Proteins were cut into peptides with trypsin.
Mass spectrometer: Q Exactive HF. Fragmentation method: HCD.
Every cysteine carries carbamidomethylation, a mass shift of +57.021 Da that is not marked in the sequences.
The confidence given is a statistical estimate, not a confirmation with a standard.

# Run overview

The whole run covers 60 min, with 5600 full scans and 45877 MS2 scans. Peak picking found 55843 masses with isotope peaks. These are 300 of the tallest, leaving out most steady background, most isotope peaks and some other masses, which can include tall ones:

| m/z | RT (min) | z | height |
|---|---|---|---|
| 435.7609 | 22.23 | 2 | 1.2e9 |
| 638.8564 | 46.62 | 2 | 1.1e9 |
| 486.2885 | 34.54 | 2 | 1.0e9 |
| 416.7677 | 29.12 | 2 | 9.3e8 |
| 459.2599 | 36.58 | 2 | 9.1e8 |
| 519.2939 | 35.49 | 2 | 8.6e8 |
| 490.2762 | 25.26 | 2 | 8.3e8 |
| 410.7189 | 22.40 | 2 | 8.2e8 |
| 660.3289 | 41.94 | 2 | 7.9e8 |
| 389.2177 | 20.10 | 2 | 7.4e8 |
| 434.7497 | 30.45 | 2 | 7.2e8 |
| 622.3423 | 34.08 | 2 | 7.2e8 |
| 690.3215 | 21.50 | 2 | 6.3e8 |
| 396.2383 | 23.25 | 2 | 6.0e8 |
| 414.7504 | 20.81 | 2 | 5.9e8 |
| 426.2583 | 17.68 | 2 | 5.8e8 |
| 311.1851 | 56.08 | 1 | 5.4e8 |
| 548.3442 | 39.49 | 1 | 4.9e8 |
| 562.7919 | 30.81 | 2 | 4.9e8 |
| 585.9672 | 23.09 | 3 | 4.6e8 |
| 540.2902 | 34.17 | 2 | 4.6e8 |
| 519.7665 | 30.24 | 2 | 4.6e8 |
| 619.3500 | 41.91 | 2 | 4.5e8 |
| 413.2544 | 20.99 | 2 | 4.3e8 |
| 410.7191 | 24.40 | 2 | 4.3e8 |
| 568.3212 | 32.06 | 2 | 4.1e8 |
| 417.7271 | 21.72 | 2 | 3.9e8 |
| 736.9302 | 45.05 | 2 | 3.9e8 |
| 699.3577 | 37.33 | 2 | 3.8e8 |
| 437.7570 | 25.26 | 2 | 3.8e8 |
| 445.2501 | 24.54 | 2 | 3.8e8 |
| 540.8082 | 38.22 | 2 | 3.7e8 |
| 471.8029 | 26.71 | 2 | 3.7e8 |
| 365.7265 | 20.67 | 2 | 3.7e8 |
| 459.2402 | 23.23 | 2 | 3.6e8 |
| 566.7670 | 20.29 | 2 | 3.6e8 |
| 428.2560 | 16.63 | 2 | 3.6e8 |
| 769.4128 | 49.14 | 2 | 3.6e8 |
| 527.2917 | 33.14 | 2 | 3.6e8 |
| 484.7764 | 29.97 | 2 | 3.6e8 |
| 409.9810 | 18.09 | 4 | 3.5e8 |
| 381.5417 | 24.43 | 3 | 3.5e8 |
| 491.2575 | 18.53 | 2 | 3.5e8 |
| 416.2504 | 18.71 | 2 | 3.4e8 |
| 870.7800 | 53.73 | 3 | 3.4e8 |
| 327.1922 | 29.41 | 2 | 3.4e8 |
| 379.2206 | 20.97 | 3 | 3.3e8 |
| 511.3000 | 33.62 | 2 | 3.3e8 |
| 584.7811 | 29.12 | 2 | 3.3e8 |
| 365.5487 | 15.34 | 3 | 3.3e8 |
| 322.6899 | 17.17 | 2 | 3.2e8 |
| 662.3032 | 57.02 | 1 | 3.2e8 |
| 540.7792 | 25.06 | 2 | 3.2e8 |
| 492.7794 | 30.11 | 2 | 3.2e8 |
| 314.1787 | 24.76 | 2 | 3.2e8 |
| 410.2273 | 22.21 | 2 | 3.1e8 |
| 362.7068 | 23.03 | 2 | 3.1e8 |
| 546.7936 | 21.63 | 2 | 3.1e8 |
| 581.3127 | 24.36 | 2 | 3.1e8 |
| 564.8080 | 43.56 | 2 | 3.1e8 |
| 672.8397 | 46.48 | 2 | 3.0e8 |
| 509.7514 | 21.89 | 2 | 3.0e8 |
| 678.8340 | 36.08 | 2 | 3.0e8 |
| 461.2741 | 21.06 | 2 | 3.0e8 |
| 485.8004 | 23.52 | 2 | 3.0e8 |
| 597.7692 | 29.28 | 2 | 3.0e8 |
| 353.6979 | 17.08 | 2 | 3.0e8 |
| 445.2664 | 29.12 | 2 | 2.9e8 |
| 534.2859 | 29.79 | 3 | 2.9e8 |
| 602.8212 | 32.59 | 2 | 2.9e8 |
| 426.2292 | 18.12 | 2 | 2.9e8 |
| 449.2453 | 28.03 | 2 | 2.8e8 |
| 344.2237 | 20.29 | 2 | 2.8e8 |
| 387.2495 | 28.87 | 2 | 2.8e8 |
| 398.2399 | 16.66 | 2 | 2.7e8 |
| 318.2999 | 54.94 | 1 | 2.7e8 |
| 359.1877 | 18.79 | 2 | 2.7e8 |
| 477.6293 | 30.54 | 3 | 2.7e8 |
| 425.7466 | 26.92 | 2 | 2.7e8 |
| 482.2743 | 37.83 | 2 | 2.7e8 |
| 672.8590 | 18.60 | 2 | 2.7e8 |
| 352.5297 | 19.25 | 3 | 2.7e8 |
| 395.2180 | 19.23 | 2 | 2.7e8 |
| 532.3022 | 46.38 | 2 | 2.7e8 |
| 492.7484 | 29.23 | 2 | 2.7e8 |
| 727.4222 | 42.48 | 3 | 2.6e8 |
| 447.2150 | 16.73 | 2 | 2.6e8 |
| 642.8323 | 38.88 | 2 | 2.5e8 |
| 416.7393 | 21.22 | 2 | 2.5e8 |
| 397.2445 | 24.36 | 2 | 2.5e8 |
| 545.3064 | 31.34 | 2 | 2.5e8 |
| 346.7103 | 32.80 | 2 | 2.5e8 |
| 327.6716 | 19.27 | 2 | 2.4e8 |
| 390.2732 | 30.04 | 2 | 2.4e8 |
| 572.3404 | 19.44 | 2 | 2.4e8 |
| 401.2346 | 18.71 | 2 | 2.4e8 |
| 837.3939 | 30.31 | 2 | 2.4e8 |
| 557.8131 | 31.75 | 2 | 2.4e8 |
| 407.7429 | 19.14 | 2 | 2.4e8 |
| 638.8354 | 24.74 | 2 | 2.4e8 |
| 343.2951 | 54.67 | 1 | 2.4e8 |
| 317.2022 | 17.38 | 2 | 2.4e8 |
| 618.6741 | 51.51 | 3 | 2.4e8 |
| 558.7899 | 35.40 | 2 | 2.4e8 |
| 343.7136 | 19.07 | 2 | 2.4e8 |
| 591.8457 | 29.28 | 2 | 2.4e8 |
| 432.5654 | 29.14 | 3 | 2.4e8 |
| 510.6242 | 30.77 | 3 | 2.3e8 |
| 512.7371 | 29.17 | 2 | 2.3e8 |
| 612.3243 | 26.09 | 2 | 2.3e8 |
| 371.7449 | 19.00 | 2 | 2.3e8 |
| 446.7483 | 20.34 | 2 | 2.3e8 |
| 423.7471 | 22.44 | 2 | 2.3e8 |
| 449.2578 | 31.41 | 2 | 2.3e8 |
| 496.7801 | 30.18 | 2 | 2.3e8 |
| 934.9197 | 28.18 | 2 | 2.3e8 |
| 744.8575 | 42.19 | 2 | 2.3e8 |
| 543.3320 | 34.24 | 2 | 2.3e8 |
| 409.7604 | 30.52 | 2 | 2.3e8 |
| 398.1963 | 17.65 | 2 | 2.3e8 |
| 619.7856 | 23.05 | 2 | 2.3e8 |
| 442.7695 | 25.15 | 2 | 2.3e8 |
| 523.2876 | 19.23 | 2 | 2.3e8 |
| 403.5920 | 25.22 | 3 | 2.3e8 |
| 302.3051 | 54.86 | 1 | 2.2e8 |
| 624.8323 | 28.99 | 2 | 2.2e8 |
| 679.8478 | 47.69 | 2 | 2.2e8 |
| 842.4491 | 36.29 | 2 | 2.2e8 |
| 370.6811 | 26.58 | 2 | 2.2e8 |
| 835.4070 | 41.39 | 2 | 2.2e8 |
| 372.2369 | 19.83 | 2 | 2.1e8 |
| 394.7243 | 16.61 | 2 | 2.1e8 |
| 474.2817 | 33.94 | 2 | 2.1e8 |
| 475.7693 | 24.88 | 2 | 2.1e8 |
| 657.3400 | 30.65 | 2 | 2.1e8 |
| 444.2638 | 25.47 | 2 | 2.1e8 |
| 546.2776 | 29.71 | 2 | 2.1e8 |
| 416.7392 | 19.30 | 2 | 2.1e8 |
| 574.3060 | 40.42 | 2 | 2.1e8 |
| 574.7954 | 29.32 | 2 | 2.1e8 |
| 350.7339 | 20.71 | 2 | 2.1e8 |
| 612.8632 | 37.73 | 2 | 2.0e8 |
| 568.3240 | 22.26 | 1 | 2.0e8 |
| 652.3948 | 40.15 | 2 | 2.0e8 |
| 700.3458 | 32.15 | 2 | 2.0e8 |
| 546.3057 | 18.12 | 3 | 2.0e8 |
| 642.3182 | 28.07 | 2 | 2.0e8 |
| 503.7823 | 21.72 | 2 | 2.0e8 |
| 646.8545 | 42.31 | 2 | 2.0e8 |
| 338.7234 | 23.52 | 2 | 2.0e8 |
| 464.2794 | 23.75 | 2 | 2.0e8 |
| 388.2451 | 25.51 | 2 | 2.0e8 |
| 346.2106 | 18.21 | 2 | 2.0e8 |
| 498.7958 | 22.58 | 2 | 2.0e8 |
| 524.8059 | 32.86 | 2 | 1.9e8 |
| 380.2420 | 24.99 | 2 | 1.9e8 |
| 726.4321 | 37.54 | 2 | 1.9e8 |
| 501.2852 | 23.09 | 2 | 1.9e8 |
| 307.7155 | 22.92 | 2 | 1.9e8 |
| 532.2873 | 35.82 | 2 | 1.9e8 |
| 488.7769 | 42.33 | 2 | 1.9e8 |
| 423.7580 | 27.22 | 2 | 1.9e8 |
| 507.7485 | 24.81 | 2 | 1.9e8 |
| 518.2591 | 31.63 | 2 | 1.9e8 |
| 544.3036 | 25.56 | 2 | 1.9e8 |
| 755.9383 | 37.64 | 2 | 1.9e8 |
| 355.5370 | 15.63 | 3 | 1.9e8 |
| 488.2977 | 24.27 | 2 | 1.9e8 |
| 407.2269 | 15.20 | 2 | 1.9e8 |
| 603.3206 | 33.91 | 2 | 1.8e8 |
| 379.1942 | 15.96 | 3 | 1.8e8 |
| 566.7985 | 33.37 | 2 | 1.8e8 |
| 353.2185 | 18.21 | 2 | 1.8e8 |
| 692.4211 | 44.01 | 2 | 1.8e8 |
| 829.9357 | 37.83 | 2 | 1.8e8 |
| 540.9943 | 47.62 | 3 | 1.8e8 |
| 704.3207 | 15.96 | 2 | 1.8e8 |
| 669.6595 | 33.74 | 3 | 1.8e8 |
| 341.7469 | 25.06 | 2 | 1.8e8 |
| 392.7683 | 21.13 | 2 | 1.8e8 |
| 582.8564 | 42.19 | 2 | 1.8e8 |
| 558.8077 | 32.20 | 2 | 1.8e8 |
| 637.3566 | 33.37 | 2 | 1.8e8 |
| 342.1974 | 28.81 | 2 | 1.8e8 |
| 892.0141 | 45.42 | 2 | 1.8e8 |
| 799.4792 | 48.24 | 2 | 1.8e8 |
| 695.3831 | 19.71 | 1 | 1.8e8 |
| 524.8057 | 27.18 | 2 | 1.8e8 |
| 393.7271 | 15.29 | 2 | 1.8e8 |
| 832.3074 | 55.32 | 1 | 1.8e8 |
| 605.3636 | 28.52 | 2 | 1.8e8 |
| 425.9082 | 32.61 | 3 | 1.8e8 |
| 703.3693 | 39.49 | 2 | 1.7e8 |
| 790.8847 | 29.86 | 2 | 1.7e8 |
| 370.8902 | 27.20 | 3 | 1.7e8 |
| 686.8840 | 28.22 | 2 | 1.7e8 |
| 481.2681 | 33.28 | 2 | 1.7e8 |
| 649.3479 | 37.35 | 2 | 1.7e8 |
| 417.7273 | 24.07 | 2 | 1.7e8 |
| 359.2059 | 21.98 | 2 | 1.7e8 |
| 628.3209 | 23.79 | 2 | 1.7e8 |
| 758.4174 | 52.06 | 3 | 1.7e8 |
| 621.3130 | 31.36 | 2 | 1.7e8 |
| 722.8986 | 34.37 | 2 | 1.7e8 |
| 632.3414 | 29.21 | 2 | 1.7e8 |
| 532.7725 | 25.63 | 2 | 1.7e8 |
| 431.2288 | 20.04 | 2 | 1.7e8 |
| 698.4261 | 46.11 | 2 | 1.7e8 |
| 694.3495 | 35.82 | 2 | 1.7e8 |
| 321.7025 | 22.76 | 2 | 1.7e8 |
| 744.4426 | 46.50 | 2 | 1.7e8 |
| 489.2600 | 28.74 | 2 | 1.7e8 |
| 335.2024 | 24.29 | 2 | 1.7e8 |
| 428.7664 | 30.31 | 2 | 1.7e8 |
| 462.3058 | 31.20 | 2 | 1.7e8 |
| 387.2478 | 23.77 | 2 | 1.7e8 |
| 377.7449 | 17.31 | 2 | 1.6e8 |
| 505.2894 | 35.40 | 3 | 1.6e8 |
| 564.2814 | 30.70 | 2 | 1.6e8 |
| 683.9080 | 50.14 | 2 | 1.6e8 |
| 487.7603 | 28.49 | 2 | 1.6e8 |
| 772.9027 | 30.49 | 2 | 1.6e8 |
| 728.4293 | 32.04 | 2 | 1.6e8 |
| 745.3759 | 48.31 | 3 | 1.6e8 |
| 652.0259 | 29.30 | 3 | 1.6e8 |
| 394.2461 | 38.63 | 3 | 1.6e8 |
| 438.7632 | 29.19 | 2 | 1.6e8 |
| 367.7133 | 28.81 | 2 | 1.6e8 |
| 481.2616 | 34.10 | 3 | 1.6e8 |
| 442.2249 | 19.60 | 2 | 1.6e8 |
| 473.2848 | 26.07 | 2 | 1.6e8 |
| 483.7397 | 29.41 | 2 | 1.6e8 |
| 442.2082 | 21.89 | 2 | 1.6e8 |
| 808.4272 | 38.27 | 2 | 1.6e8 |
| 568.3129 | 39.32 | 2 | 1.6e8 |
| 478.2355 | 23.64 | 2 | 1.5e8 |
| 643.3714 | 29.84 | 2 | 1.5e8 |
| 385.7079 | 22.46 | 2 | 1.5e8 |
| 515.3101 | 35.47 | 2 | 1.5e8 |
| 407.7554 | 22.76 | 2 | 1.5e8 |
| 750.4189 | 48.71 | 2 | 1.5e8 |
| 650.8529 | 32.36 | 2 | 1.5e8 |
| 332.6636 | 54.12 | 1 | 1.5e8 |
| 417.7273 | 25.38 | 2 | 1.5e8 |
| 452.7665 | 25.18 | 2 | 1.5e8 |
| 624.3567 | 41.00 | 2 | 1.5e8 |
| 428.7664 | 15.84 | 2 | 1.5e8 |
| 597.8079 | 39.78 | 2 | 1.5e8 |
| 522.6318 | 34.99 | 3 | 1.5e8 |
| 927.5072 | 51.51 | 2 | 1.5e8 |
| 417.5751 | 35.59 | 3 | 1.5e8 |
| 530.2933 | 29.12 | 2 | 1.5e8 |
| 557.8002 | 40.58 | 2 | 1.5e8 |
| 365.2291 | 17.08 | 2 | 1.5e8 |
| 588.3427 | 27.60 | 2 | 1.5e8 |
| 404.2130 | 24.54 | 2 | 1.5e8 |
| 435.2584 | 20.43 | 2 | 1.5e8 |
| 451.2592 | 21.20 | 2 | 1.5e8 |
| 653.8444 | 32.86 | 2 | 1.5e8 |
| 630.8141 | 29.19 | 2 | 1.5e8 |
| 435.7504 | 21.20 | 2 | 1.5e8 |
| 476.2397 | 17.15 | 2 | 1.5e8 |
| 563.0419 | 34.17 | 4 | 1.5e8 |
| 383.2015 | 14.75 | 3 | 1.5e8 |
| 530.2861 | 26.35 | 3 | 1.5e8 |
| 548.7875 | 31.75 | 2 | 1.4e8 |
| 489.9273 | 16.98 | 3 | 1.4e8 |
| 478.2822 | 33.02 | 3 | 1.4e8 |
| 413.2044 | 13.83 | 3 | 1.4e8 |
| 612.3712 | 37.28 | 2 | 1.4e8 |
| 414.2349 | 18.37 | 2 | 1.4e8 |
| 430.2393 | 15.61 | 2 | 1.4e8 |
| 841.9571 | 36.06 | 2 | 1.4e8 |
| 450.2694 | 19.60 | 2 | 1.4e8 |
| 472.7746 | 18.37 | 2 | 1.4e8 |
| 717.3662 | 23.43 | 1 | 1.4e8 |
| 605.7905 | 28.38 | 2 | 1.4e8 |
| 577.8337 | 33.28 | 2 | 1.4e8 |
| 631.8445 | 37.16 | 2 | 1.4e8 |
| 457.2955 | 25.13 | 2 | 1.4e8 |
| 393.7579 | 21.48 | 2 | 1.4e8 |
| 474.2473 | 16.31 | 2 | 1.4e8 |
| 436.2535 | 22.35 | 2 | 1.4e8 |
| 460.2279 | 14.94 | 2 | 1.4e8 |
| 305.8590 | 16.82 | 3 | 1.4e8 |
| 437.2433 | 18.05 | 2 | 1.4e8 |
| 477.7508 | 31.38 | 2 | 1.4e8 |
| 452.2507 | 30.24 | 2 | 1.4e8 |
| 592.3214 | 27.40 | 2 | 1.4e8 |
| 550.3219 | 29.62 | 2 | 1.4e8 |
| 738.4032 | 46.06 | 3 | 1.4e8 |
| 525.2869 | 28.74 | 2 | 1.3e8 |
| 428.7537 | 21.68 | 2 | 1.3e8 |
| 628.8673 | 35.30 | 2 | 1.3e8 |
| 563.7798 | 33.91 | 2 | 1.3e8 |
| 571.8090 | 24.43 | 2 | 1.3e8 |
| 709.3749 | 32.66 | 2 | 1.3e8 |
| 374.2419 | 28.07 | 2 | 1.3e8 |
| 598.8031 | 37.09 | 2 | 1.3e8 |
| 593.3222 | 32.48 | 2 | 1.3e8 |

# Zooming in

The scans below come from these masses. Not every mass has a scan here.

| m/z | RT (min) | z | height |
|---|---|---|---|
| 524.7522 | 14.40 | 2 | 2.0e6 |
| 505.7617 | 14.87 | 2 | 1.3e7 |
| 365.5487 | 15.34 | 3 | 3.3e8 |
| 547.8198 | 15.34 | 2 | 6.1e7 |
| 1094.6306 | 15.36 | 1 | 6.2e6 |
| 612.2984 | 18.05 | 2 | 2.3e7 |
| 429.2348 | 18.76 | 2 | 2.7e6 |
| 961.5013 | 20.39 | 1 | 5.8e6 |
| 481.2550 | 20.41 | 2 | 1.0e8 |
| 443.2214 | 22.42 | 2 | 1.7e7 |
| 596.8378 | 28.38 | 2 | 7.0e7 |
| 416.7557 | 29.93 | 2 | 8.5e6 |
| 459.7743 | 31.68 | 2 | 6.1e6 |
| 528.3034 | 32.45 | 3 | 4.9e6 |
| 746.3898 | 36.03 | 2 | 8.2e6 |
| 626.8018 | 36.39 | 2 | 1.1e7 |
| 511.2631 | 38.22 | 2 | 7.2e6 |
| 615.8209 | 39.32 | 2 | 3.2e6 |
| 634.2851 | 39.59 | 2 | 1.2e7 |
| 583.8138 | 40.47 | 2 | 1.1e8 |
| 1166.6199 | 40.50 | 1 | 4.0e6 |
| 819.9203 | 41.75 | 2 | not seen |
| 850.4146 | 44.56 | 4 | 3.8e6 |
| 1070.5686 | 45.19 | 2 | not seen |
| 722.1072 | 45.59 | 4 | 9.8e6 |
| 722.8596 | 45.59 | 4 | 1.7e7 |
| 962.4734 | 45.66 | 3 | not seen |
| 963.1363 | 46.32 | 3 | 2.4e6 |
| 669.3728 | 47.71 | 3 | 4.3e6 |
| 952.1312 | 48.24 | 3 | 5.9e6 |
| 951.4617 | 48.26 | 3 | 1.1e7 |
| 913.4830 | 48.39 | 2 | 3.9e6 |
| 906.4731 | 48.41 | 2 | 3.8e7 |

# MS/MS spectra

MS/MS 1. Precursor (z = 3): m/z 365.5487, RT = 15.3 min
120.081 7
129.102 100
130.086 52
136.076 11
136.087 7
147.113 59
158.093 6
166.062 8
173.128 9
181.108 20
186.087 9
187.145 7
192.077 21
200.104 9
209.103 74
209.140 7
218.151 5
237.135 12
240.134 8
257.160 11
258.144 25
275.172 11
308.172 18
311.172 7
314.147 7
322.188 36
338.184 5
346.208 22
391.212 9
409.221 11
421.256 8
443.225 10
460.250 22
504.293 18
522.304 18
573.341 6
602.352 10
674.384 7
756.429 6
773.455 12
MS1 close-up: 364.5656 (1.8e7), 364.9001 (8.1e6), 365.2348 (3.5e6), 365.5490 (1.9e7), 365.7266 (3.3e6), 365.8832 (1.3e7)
Sequences that fit:
* IAHVTLNAQK	0.99
Annotation:
147.113: y1+
275.172: y2+
346.208: y3+
460.250: y4+
573.341: y5+
674.384: y6+
773.455: y7+
322.188: b3+
421.256: b4+
522.304: b5+
129.102: y1-H2O+
130.086: y1-NH3+
257.160: y2-H2O+
258.144: y2-NH3+
443.225: y4-NH3+
756.429: y7-NH3+
504.293: b5-H2O+
158.093: int. NA-CO
181.108: int. AH-CO
186.087: int. NA
200.104: int. AQ
209.103: int. AH
209.140: int. HV-CO
237.135: int. HV
308.172: int. AHV
314.147: int. NAQ
338.184: int. HVT
409.221: int. AHVT

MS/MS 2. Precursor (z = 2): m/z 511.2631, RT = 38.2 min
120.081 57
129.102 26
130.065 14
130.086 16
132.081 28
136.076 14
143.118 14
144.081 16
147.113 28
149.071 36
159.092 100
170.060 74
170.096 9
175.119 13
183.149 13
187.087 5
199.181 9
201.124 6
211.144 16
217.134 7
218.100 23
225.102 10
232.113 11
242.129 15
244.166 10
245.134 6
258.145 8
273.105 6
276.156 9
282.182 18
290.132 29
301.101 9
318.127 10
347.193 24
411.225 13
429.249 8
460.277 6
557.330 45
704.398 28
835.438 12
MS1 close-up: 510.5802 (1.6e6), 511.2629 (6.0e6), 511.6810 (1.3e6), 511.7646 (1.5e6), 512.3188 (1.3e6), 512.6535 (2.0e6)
Sequences that fit:
* WMFPLAEK	0.99
Annotation:
147.113: y1+
276.156: y2+
347.193: y3+
460.277: y4+
557.330: y5+
704.398: y6+
835.438: y7+
318.127: b2+
129.102: y1-H2O+
130.086: y1-NH3+
258.145: y2-H2O+
290.132: a2+
183.149: int. PL-CO
211.144: int. PL
282.182: int. PLA
411.225: int. PLAE
429.249: int. FPLA
120.081: Imm-F
159.092: Imm-W

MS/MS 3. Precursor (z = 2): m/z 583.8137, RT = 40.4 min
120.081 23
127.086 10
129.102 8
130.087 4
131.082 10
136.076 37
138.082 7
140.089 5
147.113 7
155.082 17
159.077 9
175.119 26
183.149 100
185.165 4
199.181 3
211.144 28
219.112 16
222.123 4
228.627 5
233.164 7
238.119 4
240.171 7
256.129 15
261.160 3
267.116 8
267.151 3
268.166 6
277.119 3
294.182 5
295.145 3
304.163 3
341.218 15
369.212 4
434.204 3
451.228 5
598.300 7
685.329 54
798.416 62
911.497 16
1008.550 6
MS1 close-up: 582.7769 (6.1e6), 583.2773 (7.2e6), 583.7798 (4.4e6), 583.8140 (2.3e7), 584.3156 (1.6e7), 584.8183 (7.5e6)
Sequences that fit:
* TGPILSFFER	0.99
Annotation:
175.119: y1+
304.163: y2+
451.228: y3+
598.300: y4+
685.329: y5+
798.416: y6+
911.497: y7+
1008.550: y8+
159.077: b2+
256.129: b3+
369.212: b4+
434.204: y3-NH3+
238.119: b3-H2O+
131.082: a2+
341.218: a4+
127.086: int. GP-CO
155.082: int. GP
183.149: int. PI-CO
211.144: int. PI
267.151: int. FF-CO
268.166: int. GPI
277.119: int. FE
295.145: int. FF
120.081: Imm-F

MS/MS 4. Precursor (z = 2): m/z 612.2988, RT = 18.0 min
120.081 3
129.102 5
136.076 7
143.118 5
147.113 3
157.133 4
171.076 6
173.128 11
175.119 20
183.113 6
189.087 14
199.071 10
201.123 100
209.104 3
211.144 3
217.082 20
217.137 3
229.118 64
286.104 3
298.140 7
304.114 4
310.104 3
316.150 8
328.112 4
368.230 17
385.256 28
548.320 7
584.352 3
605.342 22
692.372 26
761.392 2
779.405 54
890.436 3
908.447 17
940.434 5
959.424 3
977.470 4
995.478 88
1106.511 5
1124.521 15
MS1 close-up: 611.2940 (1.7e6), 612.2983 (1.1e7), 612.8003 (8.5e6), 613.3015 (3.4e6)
Sequences that fit:
* VESESSGYPLR	0.99
Annotation:
175.119: y1+
385.256: y3+
548.320: y4+
605.342: y5+
692.372: y6+
779.405: y7+
908.447: y8+
995.478: y9+
1124.521: y10+
229.118: b2+
316.150: b3+
368.230: y3-NH3+
761.392: y7-H2O+
890.436: y8-H2O+
977.470: y9-H2O+
1106.511: y10-H2O+
298.140: b3-H2O+
201.123: a2+
189.087: int. ES-CO
199.071: int. ES-H2O
211.144: int. PL
217.082: int. ES
286.104: int. SES-H2O
304.114: int. SES
136.076: Imm-Y

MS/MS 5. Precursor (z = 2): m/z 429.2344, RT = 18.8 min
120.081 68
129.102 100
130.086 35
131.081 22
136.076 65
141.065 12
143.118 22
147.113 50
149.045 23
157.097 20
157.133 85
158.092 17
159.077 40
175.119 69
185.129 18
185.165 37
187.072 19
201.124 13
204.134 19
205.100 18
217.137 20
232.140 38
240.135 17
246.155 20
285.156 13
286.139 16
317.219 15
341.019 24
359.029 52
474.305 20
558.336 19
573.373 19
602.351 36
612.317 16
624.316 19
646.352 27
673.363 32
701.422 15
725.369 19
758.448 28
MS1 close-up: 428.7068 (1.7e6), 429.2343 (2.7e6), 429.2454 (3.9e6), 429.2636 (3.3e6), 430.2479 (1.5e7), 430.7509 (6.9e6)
Sequences that fit: none found

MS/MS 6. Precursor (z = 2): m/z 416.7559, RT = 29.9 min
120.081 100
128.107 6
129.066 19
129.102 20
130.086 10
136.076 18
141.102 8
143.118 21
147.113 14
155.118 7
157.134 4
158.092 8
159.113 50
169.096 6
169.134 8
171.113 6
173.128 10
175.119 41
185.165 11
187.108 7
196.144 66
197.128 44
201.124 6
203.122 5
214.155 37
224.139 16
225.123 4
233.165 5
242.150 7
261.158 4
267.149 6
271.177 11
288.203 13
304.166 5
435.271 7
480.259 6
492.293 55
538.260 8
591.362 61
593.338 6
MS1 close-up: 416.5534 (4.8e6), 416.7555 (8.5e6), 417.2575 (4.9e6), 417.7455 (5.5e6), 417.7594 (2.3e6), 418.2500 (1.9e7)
Sequences that fit:
* QIVGFLR	0.99
Annotation:
175.119: y1+
288.203: y2+
435.271: y3+
492.293: y4+
591.362: y5+
242.150: b2+
158.092: y1-NH3+
271.177: y2-NH3+
224.139: b2-H2O+
225.123: b2-NH3+
214.155: a2+
233.165: int. FL-CO
261.158: int. FL
304.166: int. VGF
120.081: Imm-F

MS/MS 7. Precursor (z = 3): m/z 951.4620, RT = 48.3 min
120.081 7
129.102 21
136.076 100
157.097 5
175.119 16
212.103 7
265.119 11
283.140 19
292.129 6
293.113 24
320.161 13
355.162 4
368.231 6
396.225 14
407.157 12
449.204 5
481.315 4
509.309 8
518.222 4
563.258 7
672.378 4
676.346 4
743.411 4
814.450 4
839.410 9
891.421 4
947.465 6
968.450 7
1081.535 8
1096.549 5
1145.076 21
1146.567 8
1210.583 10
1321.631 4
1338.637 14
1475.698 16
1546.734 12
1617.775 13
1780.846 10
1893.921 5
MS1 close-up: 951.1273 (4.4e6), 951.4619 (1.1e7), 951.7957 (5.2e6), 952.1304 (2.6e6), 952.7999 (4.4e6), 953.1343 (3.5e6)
Sequences that fit:
* GVYENPGGAILYAAHQELEYLCLDR with an M+1 precursor	0.98
Annotation:
175.119: y1+
563.258: y4+
676.346: y5+
839.410: y6+
968.450: y7+
1081.535: y8+
1210.583: y9+
1338.637: y10+
1475.698: y11+
1546.734: y12+
1617.775: y13+
1780.846: y14+
1893.921: y15+
947.465: y15++
1096.549: y19++
157.097: b2+
320.161: b3+
449.204: b4+
1145.076: b21++
129.102: a2+
212.103: int. NP
265.119: int. YE-CO
283.140: int. PGGA
293.113: int. YE
396.225: int. PGGAI
407.157: int. YEN
509.309: int. PGGAIL
136.076: Imm-Y

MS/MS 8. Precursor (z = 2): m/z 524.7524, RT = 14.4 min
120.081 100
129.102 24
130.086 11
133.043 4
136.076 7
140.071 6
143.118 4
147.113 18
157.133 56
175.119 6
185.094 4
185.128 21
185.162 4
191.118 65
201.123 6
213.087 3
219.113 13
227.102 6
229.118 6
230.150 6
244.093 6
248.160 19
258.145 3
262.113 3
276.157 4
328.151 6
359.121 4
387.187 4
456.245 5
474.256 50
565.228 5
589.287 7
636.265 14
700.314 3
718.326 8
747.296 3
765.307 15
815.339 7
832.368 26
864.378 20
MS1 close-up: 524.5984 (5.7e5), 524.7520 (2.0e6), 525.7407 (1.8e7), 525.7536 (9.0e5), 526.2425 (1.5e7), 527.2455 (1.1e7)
Sequences that fit:
* AIVEACEEK	0.99
Annotation:
147.113: y1+
276.157: y2+
565.228: y4+
636.265: y5+
765.307: y6+
864.378: y7+
185.128: b2+
129.102: y1-H2O+
130.086: y1-NH3+
258.145: y2-H2O+
387.187: y3-H2O+
747.296: y6-H2O+
157.133: a2+
133.043: Imm-C(cam)

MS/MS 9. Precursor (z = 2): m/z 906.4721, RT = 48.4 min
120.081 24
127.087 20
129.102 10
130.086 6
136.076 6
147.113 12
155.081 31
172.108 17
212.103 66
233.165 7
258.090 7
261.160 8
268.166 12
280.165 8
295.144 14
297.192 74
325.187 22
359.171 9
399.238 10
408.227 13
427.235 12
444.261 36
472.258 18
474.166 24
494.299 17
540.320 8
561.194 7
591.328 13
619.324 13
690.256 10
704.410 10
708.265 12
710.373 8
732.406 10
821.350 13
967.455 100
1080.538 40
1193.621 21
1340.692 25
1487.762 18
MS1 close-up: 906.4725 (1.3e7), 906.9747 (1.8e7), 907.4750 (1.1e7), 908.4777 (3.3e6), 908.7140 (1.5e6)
Sequences that fit:
* GPGLFFILPCTDSFIK	0.99
Annotation:
147.113: y1+
494.299: y4+
710.373: y6+
967.455: y8+
1080.538: y9+
1193.621: y10+
1340.692: y11+
1487.762: y12+
155.081: b2+
212.103: b3+
325.187: b4+
472.258: b5+
619.324: b6+
732.406: b7+
129.102: y1-H2O+
130.086: y1-NH3+
127.087: a2+
297.192: a4+
444.261: a5+
591.328: a6+
704.410: a7+
233.165: int. LF-CO
258.090: int. PC
261.160: int. LF
268.166: int. PGL
295.144: int. FF
408.227: int. LFF
474.166: int. PCTD
561.194: int. PCTDS
708.265: int. PCTDSF
120.081: Imm-F

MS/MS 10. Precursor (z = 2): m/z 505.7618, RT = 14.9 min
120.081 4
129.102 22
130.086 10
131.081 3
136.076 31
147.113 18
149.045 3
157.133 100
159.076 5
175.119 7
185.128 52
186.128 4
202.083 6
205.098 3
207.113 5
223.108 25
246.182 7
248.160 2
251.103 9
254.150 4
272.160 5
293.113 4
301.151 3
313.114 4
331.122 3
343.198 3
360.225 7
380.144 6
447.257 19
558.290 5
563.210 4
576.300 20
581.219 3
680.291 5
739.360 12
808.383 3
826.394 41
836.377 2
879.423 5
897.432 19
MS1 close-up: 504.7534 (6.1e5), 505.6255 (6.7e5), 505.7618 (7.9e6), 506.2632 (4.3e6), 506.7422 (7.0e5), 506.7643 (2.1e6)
Sequences that fit:
* LASYESNVK	0.99
Annotation:
147.113: y1+
246.182: y2+
360.225: y3+
447.257: y4+
576.300: y5+
739.360: y6+
826.394: y7+
897.432: y8+
185.128: b2+
272.160: b3+
129.102: y1-H2O+
130.086: y1-NH3+
343.198: y3-NH3+
558.290: y5-H2O+
808.383: y7-H2O+
879.423: y8-H2O+
254.150: b3-H2O+
157.133: a2+
131.081: int. AS-CO
159.076: int. AS
202.083: int. SN
223.108: int. SY-CO
251.103: int. SY
293.113: int. YE
301.151: int. SNV
313.114: int. ESN-H2O
331.122: int. ESN
380.144: int. SYE
136.076: Imm-Y

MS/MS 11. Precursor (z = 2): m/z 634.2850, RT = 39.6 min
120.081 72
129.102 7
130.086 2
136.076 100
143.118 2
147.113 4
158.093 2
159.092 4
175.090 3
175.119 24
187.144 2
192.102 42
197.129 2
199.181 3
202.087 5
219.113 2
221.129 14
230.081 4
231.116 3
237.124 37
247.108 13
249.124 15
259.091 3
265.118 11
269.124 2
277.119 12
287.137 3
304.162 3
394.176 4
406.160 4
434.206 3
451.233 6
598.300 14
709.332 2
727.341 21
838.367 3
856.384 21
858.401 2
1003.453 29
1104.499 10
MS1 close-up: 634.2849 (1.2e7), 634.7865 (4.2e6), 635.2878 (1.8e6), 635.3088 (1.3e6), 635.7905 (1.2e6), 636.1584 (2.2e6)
Sequences that fit:
* YTFEEFFER	0.99
Annotation:
175.119: y1+
304.162: y2+
451.233: y3+
598.300: y4+
727.341: y5+
856.384: y6+
1003.453: y7+
1104.499: y8+
265.118: b2+
158.093: y1-NH3+
287.137: y2-NH3+
434.206: y3-NH3+
709.332: y5-H2O+
838.367: y6-H2O+
247.108: b2-H2O+
394.176: b3-H2O+
237.124: a2+
221.129: int. TF-CO
249.124: int. TF
259.091: int. EE
277.119: int. FE
406.160: int. FEE
120.081: Imm-F
136.076: Imm-Y

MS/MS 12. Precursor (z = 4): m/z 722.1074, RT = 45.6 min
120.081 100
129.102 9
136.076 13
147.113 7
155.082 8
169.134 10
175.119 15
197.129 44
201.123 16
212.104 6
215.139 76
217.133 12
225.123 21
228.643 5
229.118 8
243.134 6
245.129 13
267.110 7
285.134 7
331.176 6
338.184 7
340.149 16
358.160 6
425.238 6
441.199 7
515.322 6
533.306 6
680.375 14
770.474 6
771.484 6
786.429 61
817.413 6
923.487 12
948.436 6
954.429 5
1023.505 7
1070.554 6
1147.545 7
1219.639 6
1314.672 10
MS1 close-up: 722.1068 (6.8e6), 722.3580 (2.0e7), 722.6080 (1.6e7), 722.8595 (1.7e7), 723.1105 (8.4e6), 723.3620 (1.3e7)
Sequences that fit:
* ELDLFSLHEEGPGFPFFHPNGMVIR	0.90
Annotation:
175.119: y1+
786.429: y7+
923.487: y8+
1070.554: y9+
1314.672: y11+
243.134: b2+
358.160: b3+
225.123: b2-H2O+
340.149: b3-H2O+
215.139: a2+
155.082: int. GP
201.123: int. SL
212.104: int. PN
217.133: int. FP-CO
229.118: int. LD
245.129: int. FP
267.110: int. HE
285.134: int. FH
338.184: int. SLH
120.081: Imm-F

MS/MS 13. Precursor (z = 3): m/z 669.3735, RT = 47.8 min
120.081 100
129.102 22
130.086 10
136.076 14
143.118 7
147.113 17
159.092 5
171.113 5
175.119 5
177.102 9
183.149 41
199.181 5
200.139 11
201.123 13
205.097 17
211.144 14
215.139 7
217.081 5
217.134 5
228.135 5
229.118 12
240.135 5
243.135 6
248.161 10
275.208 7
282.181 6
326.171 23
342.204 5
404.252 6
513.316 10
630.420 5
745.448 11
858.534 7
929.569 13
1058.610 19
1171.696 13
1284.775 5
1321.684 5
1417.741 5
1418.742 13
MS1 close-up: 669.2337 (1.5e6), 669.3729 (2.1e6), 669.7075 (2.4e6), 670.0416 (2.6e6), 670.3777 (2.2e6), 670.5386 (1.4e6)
Sequences that fit:
* FGLTSSELLEALDLIEKK	0.99
Annotation:
147.113: y1+
275.208: y2+
404.252: y3+
630.420: y5+
745.448: y6+
858.534: y7+
929.569: y8+
1058.610: y9+
1171.696: y10+
1284.775: y11+
205.097: b2+
129.102: y1-H2O+
130.086: y1-NH3+
177.102: a2+
143.118: int. GL-CO
171.113: int. GL
201.123: int. LD-CO
215.139: int. LT
217.081: int. SE
229.118: int. LD
243.135: int. EL
342.204: int. LDL
120.081: Imm-F

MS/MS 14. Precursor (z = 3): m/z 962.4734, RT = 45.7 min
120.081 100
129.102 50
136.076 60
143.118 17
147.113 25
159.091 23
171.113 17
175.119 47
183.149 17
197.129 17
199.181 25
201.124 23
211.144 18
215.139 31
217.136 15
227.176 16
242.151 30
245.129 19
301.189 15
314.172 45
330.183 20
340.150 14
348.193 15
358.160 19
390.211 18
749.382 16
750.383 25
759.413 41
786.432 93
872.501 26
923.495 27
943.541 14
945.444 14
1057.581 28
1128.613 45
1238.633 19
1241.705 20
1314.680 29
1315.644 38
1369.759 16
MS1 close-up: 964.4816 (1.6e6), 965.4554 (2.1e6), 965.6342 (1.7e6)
Same neutral mass as scan 12, at another charge and at about the same time. Shared peaks include scan 12's b3+, y1+, y7+, y8+ and y11+.
Sequences that fit:
* ELDLFSLHEEGPGFPFFHPNGMVIR	0.60
Annotation:
175.119: y1+
786.432: y7+
923.495: y8+
1314.680: y11+
358.160: b3+
340.150: b3-H2O+
215.139: a2+
330.183: int. LFS-H2O
348.193: int. LFS
120.081: Imm-F

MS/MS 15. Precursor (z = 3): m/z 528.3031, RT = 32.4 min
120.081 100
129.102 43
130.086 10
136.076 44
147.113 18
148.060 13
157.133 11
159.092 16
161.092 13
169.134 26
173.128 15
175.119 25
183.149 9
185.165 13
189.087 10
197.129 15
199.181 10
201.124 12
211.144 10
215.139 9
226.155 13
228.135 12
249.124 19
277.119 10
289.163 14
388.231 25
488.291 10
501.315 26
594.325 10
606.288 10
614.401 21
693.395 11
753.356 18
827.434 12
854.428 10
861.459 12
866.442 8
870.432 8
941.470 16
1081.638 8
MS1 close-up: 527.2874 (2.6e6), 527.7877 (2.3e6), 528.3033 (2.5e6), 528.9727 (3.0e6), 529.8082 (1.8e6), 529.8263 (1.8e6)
Sequences that fit:
* FEPKPGDVVILVGGR	0.99
Annotation:
175.119: y1+
289.163: y3+
388.231: y4+
501.315: y5+
614.401: y6+
1081.638: y11+
277.119: b2+
870.432: b8+
753.356: b7-H2O+
249.124: a2+
594.325: int. PKPGDV
120.081: Imm-F

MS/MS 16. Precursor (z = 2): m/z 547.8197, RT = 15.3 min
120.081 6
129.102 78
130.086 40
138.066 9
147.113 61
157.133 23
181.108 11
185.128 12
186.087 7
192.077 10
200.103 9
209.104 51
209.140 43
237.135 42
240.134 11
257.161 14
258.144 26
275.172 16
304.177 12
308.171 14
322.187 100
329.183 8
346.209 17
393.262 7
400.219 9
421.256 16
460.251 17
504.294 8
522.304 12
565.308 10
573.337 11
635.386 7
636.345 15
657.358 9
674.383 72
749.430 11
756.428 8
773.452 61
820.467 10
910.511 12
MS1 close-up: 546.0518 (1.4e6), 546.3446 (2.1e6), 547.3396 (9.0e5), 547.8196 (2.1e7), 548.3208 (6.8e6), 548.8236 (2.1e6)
The same neutral mass as scan 1, at another charge and at about the same time. Recurring here: that scan's b5+, y1+, y2+, y3+, y4+, y5+, y6+ and y7+.
Sequences that fit:
* IAHVTLNAQK	0.99
Annotation:
147.113: y1+
275.172: y2+
346.209: y3+
460.251: y4+
573.337: y5+
674.383: y6+
773.452: y7+
910.511: y8+
185.128: b2+
322.187: b3+
421.256: b4+
522.304: b5+
635.386: b6+
749.430: b7+
820.467: b8+
129.102: y1-H2O+
130.086: y1-NH3+
257.161: y2-H2O+
258.144: y2-NH3+
329.183: y3-NH3+
657.358: y6-NH3+
756.428: y7-NH3+
304.177: b3-H2O+
504.294: b5-H2O+
157.133: a2+
393.262: a4+
181.108: int. AH-CO
186.087: int. NA
200.103: int. AQ
209.104: int. AH
209.140: int. HV-CO
237.135: int. HV
308.171: int. AHV
400.219: int. TLNA

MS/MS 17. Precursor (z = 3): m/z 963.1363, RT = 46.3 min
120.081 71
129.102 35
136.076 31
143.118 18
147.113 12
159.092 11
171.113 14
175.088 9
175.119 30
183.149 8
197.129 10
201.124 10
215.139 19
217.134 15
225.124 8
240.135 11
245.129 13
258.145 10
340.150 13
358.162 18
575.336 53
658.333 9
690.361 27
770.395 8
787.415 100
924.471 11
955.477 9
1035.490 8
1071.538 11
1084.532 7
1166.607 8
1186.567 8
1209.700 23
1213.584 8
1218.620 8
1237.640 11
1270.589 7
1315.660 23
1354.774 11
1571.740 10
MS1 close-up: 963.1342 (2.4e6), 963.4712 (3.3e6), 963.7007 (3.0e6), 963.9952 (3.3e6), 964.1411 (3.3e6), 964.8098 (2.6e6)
Sequences that fit:
* ELDLFSLHEEGPGFPFFHPN(deam)GMVIR with an M+1 precursor	0.80
Annotation:
175.119: y1+
575.336: y5+
690.361: y6+
787.415: y7+
924.471: y8+
1071.538: y9+
1218.620: y10+
1315.660: y11+
658.333: y11++
358.162: b3+
955.477: b8+
1084.532: b9+
1213.584: b10+
1270.589: b11+
1571.740: b14+
770.395: y7-NH3+
225.124: b2-H2O+
340.150: b3-H2O+
215.139: a2+
201.124: int. SL
217.134: int. FP-CO
245.129: int. FP
120.081: Imm-F

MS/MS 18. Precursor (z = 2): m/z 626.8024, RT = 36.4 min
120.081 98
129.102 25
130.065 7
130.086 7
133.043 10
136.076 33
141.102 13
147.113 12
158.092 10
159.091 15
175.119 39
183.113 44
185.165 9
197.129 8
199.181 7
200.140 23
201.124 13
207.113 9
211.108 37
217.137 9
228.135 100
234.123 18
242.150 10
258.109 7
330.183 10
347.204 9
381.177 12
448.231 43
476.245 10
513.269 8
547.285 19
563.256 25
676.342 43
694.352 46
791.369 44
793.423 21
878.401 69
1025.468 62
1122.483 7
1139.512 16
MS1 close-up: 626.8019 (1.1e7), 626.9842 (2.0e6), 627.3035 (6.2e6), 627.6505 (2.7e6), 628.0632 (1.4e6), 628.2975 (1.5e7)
Sequences that fit:
* LNFSDIDSWR	0.99
Annotation:
175.119: y1+
448.231: y3+
563.256: y4+
676.342: y5+
791.369: y6+
878.401: y7+
1025.468: y8+
1139.512: y9+
228.135: b2+
158.092: y1-NH3+
1122.483: y9-NH3+
211.108: b2-NH3+
200.140: a2+
347.204: a3+
120.081: Imm-F
159.091: Imm-W

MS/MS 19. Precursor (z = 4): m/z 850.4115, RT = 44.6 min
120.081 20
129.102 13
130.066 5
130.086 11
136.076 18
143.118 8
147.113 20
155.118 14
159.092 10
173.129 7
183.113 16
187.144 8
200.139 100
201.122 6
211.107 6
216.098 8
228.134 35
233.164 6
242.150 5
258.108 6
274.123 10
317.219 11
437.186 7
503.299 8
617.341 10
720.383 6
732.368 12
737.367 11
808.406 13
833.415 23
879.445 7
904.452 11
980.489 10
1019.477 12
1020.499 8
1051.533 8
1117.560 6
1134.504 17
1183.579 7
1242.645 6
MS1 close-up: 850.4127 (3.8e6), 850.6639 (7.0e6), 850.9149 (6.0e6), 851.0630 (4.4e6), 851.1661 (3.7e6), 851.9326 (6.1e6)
Sequences that fit:
* NLSQILSDREEIAHNMQATLDDATDNWGIK	0.90
Annotation:
147.113: y1+
317.219: y3+
503.299: y4+
617.341: y5+
732.368: y6+
833.415: y7+
904.452: y8+
1019.477: y9+
1134.504: y10+
228.134: b2+
129.102: y1-H2O+
130.086: y1-NH3+
211.107: b2-NH3+
200.139: a2+
173.129: int. LS-CO
183.113: int. LS-H2O
201.122: int. LS
216.098: int. SQ
242.150: int. QI
159.092: Imm-W
Apparently also in the isolation window: LCYVALDFEQEMATAASSSSLEK (3+), giving b2+ 274.123, b3+ 437.186, y7+ 737.367, y8+ 808.406, y9+ 879.445, y10+ 980.489, y11+ 1051.533

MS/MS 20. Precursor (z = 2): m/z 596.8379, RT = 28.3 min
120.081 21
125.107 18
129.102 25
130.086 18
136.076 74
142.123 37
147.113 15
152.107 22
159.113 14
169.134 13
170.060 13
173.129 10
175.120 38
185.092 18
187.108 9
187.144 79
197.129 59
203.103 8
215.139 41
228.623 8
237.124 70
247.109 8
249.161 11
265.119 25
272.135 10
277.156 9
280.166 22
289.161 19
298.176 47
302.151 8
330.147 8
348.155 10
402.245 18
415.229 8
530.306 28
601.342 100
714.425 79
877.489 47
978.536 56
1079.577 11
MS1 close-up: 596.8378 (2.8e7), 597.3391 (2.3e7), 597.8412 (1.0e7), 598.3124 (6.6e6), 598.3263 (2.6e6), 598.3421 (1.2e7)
Sequences that fit:
* LTTYLAQLNR	0.99
Annotation:
175.120: y1+
289.161: y2+
402.245: y3+
530.306: y4+
601.342: y5+
714.425: y6+
877.489: y7+
978.536: y8+
1079.577: y9+
215.139: b2+
272.135: y2-NH3+
197.129: b2-H2O+
298.176: b3-H2O+
187.144: a2+
185.092: int. TT-H2O
203.103: int. TT
237.124: int. TY-CO
247.109: int. TY-H2O
249.161: int. YL-CO
265.119: int. TY
277.156: int. YL
136.076: Imm-Y

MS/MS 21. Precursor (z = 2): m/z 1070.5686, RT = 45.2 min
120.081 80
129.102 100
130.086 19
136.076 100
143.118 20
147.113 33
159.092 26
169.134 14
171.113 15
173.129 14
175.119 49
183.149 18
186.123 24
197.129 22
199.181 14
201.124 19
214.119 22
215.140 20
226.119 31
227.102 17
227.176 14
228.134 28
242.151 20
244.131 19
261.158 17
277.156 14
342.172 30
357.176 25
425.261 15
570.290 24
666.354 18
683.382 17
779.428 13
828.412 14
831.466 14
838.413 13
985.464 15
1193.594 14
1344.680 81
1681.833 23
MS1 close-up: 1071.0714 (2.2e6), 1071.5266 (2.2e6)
Sequences that fit:
* NVQLDLIPADMVQTIEVNK	0.90
Annotation:
147.113: y1+
261.158: y2+
831.466: y7+
1344.680: y12+
214.119: b2+
342.172: b3+
570.290: b5+
683.382: b6+
129.102: y1-H2O+
130.086: y1-NH3+
244.131: y2-NH3+
666.354: b6-NH3+
779.428: b7-NH3+
1193.594: b11-NH3+
186.123: a2+
357.176: int. QLD

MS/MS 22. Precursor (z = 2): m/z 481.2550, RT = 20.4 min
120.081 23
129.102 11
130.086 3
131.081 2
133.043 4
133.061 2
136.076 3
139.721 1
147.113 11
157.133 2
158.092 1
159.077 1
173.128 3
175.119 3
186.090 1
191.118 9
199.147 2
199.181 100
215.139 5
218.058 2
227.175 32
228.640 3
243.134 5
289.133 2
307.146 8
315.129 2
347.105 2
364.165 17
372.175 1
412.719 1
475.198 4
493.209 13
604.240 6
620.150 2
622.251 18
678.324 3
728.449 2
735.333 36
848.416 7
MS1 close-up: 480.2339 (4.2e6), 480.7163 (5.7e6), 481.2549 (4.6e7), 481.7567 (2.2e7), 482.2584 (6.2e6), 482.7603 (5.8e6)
Sequences that fit:
* LLIEEGCK	0.99
Annotation:
147.113: y1+
307.146: y2+
364.165: y3+
493.209: y4+
622.251: y5+
735.333: y6+
848.416: y7+
227.175: b2+
129.102: y1-H2O+
130.086: y1-NH3+
289.133: y2-H2O+
475.198: y4-H2O+
604.240: y5-H2O+
199.181: a2+
215.139: int. IE-CO
218.058: int. GC
243.134: int. IE
372.175: int. IEE
133.043: Imm-C(cam)

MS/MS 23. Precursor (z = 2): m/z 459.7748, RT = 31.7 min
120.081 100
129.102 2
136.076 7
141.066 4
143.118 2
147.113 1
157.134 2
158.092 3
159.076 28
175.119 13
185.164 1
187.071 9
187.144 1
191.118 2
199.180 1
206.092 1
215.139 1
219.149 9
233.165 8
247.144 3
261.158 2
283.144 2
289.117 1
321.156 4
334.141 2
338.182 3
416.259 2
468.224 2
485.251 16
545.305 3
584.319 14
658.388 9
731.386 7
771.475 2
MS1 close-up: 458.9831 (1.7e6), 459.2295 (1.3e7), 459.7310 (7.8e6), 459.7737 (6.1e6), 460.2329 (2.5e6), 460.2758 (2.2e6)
Sequences that fit:
* FLLEQIR	0.90
Annotation:
175.119: y1+
416.259: y3+
545.305: y4+
658.388: y5+
771.475: y6+
261.158: b2+
158.092: y1-NH3+
233.165: a2+
120.081: Imm-F
Apparently also in the isolation window: DAFVFYR (2+), giving b2+ 187.071, b3+ 334.141, y2+ 338.182, y3+ 485.251, y4+ 584.319, y5+ 731.386

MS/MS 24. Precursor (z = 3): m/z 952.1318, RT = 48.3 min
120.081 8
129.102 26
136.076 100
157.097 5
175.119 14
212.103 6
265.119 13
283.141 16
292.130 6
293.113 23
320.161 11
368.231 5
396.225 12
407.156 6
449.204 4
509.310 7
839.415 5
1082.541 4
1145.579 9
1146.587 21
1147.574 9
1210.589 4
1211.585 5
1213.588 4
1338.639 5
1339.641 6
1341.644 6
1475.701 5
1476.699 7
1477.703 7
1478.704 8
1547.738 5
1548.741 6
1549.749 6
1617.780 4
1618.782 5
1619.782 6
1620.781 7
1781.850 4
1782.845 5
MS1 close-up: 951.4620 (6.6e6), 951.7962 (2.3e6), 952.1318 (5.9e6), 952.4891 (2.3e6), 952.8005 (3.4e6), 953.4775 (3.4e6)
Sequences that fit:
* GVYENPGGAILYAAHQELEYLCLDR with an M+3 precursor	0.90
Annotation:
175.119: y1+
839.415: y6+
1210.589: y9+
1338.639: y10+
1475.701: y11+
1617.780: y13+
157.097: b2+
320.161: b3+
449.204: b4+
1339.641: y23-NH3++
129.102: a2+
212.103: int. NP
265.119: int. YE-CO
283.141: int. PGGA
293.113: int. YE
396.225: int. PGGAI
407.156: int. YEN
509.310: int. PGGAIL
136.076: Imm-Y
1211.585: y9+ 13C
1476.699: y11+ 13C
1477.703: y11+ 13C2
1478.704: y11+ 13C3
1618.782: y13+ 13C
1619.782: y13+ 13C2
1620.781: y13+ 13C3

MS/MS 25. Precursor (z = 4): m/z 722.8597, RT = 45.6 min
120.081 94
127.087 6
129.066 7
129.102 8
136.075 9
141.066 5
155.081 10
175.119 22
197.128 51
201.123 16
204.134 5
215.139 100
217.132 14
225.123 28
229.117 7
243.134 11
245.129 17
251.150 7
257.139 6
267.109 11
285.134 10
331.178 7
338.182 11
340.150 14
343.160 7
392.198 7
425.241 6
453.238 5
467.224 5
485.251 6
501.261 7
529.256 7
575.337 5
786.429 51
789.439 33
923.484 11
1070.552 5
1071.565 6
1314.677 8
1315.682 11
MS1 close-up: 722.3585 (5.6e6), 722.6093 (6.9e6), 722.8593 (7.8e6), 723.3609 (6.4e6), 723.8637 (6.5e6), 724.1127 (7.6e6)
Sequences that fit:
* ELDLFSLHEEGPGFPFFHPNGMVIR with an M+3 precursor	0.90
Annotation:
175.119: y1+
575.337: y5+
786.429: y7+
923.484: y8+
1070.552: y9+
1314.677: y11+
243.134: b2+
225.123: b2-H2O+
340.150: b3-H2O+
453.238: b4-H2O+
215.139: a2+
127.087: int. GP-CO
155.081: int. GP
201.123: int. SL
217.132: int. FP-CO
229.117: int. LD
245.129: int. FP
251.150: int. LH
257.139: int. FH-CO
267.109: int. HE
285.134: int. FH
338.182: int. SLH
392.198: int. FPF
467.224: int. SLHE
485.251: int. FSLH
529.256: int. PFFH
120.081: Imm-F
1315.682: y11+ 13C

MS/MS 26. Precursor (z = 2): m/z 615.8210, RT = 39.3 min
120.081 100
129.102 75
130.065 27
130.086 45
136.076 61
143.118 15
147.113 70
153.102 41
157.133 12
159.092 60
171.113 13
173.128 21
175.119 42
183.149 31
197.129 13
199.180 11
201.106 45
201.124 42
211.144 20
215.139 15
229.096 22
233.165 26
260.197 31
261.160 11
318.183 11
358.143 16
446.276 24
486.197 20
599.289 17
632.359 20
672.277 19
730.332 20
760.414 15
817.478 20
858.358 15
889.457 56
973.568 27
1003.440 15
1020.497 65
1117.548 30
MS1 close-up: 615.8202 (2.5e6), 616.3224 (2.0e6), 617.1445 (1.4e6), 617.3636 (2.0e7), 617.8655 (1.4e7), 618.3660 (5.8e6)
Sequences that fit:
* IPMEQWWLK	0.99
Annotation:
147.113: y1+
260.197: y2+
446.276: y3+
632.359: y4+
760.414: y5+
889.457: y6+
1020.497: y7+
1117.548: y8+
211.144: b2+
599.289: b5+
129.102: y1-H2O+
130.086: y1-NH3+
183.149: a2+
358.143: int. PME
672.277: int. PMEQW
858.358: int. PMEQWW
159.092: Imm-W

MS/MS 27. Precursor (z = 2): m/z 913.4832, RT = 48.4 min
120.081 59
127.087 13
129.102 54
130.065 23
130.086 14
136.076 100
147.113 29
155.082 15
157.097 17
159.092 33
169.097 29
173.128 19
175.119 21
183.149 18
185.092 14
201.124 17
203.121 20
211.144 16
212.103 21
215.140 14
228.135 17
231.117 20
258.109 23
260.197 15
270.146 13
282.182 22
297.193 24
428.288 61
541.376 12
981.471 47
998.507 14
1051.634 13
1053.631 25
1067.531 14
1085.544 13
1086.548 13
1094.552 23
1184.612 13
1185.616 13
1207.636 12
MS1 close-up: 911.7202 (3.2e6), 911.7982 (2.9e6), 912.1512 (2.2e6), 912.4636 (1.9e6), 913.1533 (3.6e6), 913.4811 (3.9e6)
Sequences that fit: no confident match

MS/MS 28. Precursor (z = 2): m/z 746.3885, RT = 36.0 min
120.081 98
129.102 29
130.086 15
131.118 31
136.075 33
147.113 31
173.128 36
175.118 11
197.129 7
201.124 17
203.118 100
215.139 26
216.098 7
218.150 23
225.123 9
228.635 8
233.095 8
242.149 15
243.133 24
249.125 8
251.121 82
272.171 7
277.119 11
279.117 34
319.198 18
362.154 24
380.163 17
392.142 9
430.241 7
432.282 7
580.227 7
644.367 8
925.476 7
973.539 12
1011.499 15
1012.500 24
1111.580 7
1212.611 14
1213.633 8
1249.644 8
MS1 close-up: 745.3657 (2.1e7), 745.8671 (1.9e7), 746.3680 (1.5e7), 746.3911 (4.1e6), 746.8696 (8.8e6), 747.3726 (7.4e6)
Sequences that fit:
* LEFEDITTLGTPR	0.99
Annotation:
175.118: y1+
272.171: y2+
430.241: y4+
644.367: y6+
973.539: y9+
1249.644: y11+
243.133: b2+
225.123: b2-H2O+
215.139: a2+
392.142: int. FED
120.081: Imm-F
Apparently also in the isolation window: FMTVSSFEEITAK (2+), giving y1+ 147.113, y2+ 218.150, b2+ 279.117, y3+ 319.198, b3+ 380.163, y4+ 432.282, y9+ 1011.499

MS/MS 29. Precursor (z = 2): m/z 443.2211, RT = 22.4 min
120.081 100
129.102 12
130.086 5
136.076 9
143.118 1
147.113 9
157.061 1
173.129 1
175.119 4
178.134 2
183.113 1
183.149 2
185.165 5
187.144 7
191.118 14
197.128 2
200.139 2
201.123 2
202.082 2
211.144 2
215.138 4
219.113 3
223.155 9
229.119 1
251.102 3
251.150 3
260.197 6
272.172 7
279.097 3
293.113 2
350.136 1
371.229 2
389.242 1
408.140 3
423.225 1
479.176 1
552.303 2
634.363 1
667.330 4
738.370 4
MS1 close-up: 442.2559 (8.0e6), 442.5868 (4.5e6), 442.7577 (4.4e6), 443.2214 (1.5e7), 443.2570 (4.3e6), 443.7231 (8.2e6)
Sequences that fit:
* FADYELK	0.99
Annotation:
147.113: y1+
260.197: y2+
389.242: y3+
552.303: y4+
667.330: y5+
738.370: y6+
219.113: b2+
129.102: y1-H2O+
130.086: y1-NH3+
371.229: y3-H2O+
191.118: a2+
251.102: int. DY-CO
279.097: int. DY
293.113: int. YE
350.136: int. ADY
408.140: int. DYE
479.176: int. ADYE
120.081: Imm-F
136.076: Imm-Y

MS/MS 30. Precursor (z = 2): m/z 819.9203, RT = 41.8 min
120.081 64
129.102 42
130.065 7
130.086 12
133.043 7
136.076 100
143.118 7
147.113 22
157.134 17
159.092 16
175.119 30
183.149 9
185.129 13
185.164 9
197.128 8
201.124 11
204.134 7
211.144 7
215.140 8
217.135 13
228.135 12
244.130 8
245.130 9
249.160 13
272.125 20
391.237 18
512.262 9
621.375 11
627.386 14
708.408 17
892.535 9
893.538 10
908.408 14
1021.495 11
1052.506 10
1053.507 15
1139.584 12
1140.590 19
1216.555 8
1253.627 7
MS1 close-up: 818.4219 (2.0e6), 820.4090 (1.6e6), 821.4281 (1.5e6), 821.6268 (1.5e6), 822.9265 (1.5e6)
Sequences that fit:
* DGVIADFEVTQAMLK with an M+2 precursor	0.35
Annotation:
147.113: y1+
391.237: y3+
272.125: b3+
129.102: y1-H2O+
130.086: y1-NH3+
244.130: a3+
120.081: Imm-F

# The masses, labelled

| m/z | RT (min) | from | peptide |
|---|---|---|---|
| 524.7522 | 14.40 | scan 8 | AIVEACEEK |
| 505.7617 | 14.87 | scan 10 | LASYESNVK |
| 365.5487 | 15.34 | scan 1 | IAHVTLNAQK |
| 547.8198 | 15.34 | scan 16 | IAHVTLNAQK |
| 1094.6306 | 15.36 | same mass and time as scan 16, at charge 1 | IAHVTLNAQK |
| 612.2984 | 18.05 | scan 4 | VESESSGYPLR |
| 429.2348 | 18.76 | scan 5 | unlabelled |
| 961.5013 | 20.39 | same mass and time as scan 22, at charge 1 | LLIEEGCK |
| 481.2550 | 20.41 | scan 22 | LLIEEGCK |
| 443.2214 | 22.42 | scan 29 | FADYELK |
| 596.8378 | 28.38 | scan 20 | LTTYLAQLNR |
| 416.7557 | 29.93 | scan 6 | QIVGFLR |
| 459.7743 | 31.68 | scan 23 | FLLEQIR |
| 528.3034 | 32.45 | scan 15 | FEPKPGDVVILVGGR |
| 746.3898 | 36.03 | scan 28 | LEFEDITTLGTPR |
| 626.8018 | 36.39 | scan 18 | LNFSDIDSWR |
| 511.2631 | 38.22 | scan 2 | WMFPLAEK |
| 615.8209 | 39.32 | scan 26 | IPMEQWWLK |
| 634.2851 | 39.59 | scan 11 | YTFEEFFER |
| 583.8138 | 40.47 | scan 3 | TGPILSFFER |
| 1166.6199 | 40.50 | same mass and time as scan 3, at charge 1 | TGPILSFFER |
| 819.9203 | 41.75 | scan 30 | DGVIADFEVTQAMLK with an M+2 precursor (only a guess) |
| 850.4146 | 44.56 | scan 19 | NLSQILSDREEIAHNMQATLDDATDNWGIK |
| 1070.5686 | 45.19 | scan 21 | NVQLDLIPADMVQTIEVNK |
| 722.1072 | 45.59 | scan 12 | ELDLFSLHEEGPGFPFFHPNGMVIR |
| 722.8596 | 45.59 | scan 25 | ELDLFSLHEEGPGFPFFHPNGMVIR with an M+3 precursor |
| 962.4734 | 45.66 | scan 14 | ELDLFSLHEEGPGFPFFHPNGMVIR (uncertain) |
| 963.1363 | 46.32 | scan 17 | ELDLFSLHEEGPGFPFFHPN(deam)GMVIR with an M+1 precursor (uncertain) |
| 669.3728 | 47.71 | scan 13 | FGLTSSELLEALDLIEKK |
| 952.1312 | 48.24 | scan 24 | GVYENPGGAILYAAHQELEYLCLDR with an M+3 precursor |
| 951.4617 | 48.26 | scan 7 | GVYENPGGAILYAAHQELEYLCLDR with an M+1 precursor |
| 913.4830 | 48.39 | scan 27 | unlabelled |
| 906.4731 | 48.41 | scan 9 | GPGLFFILPCTDSFIK |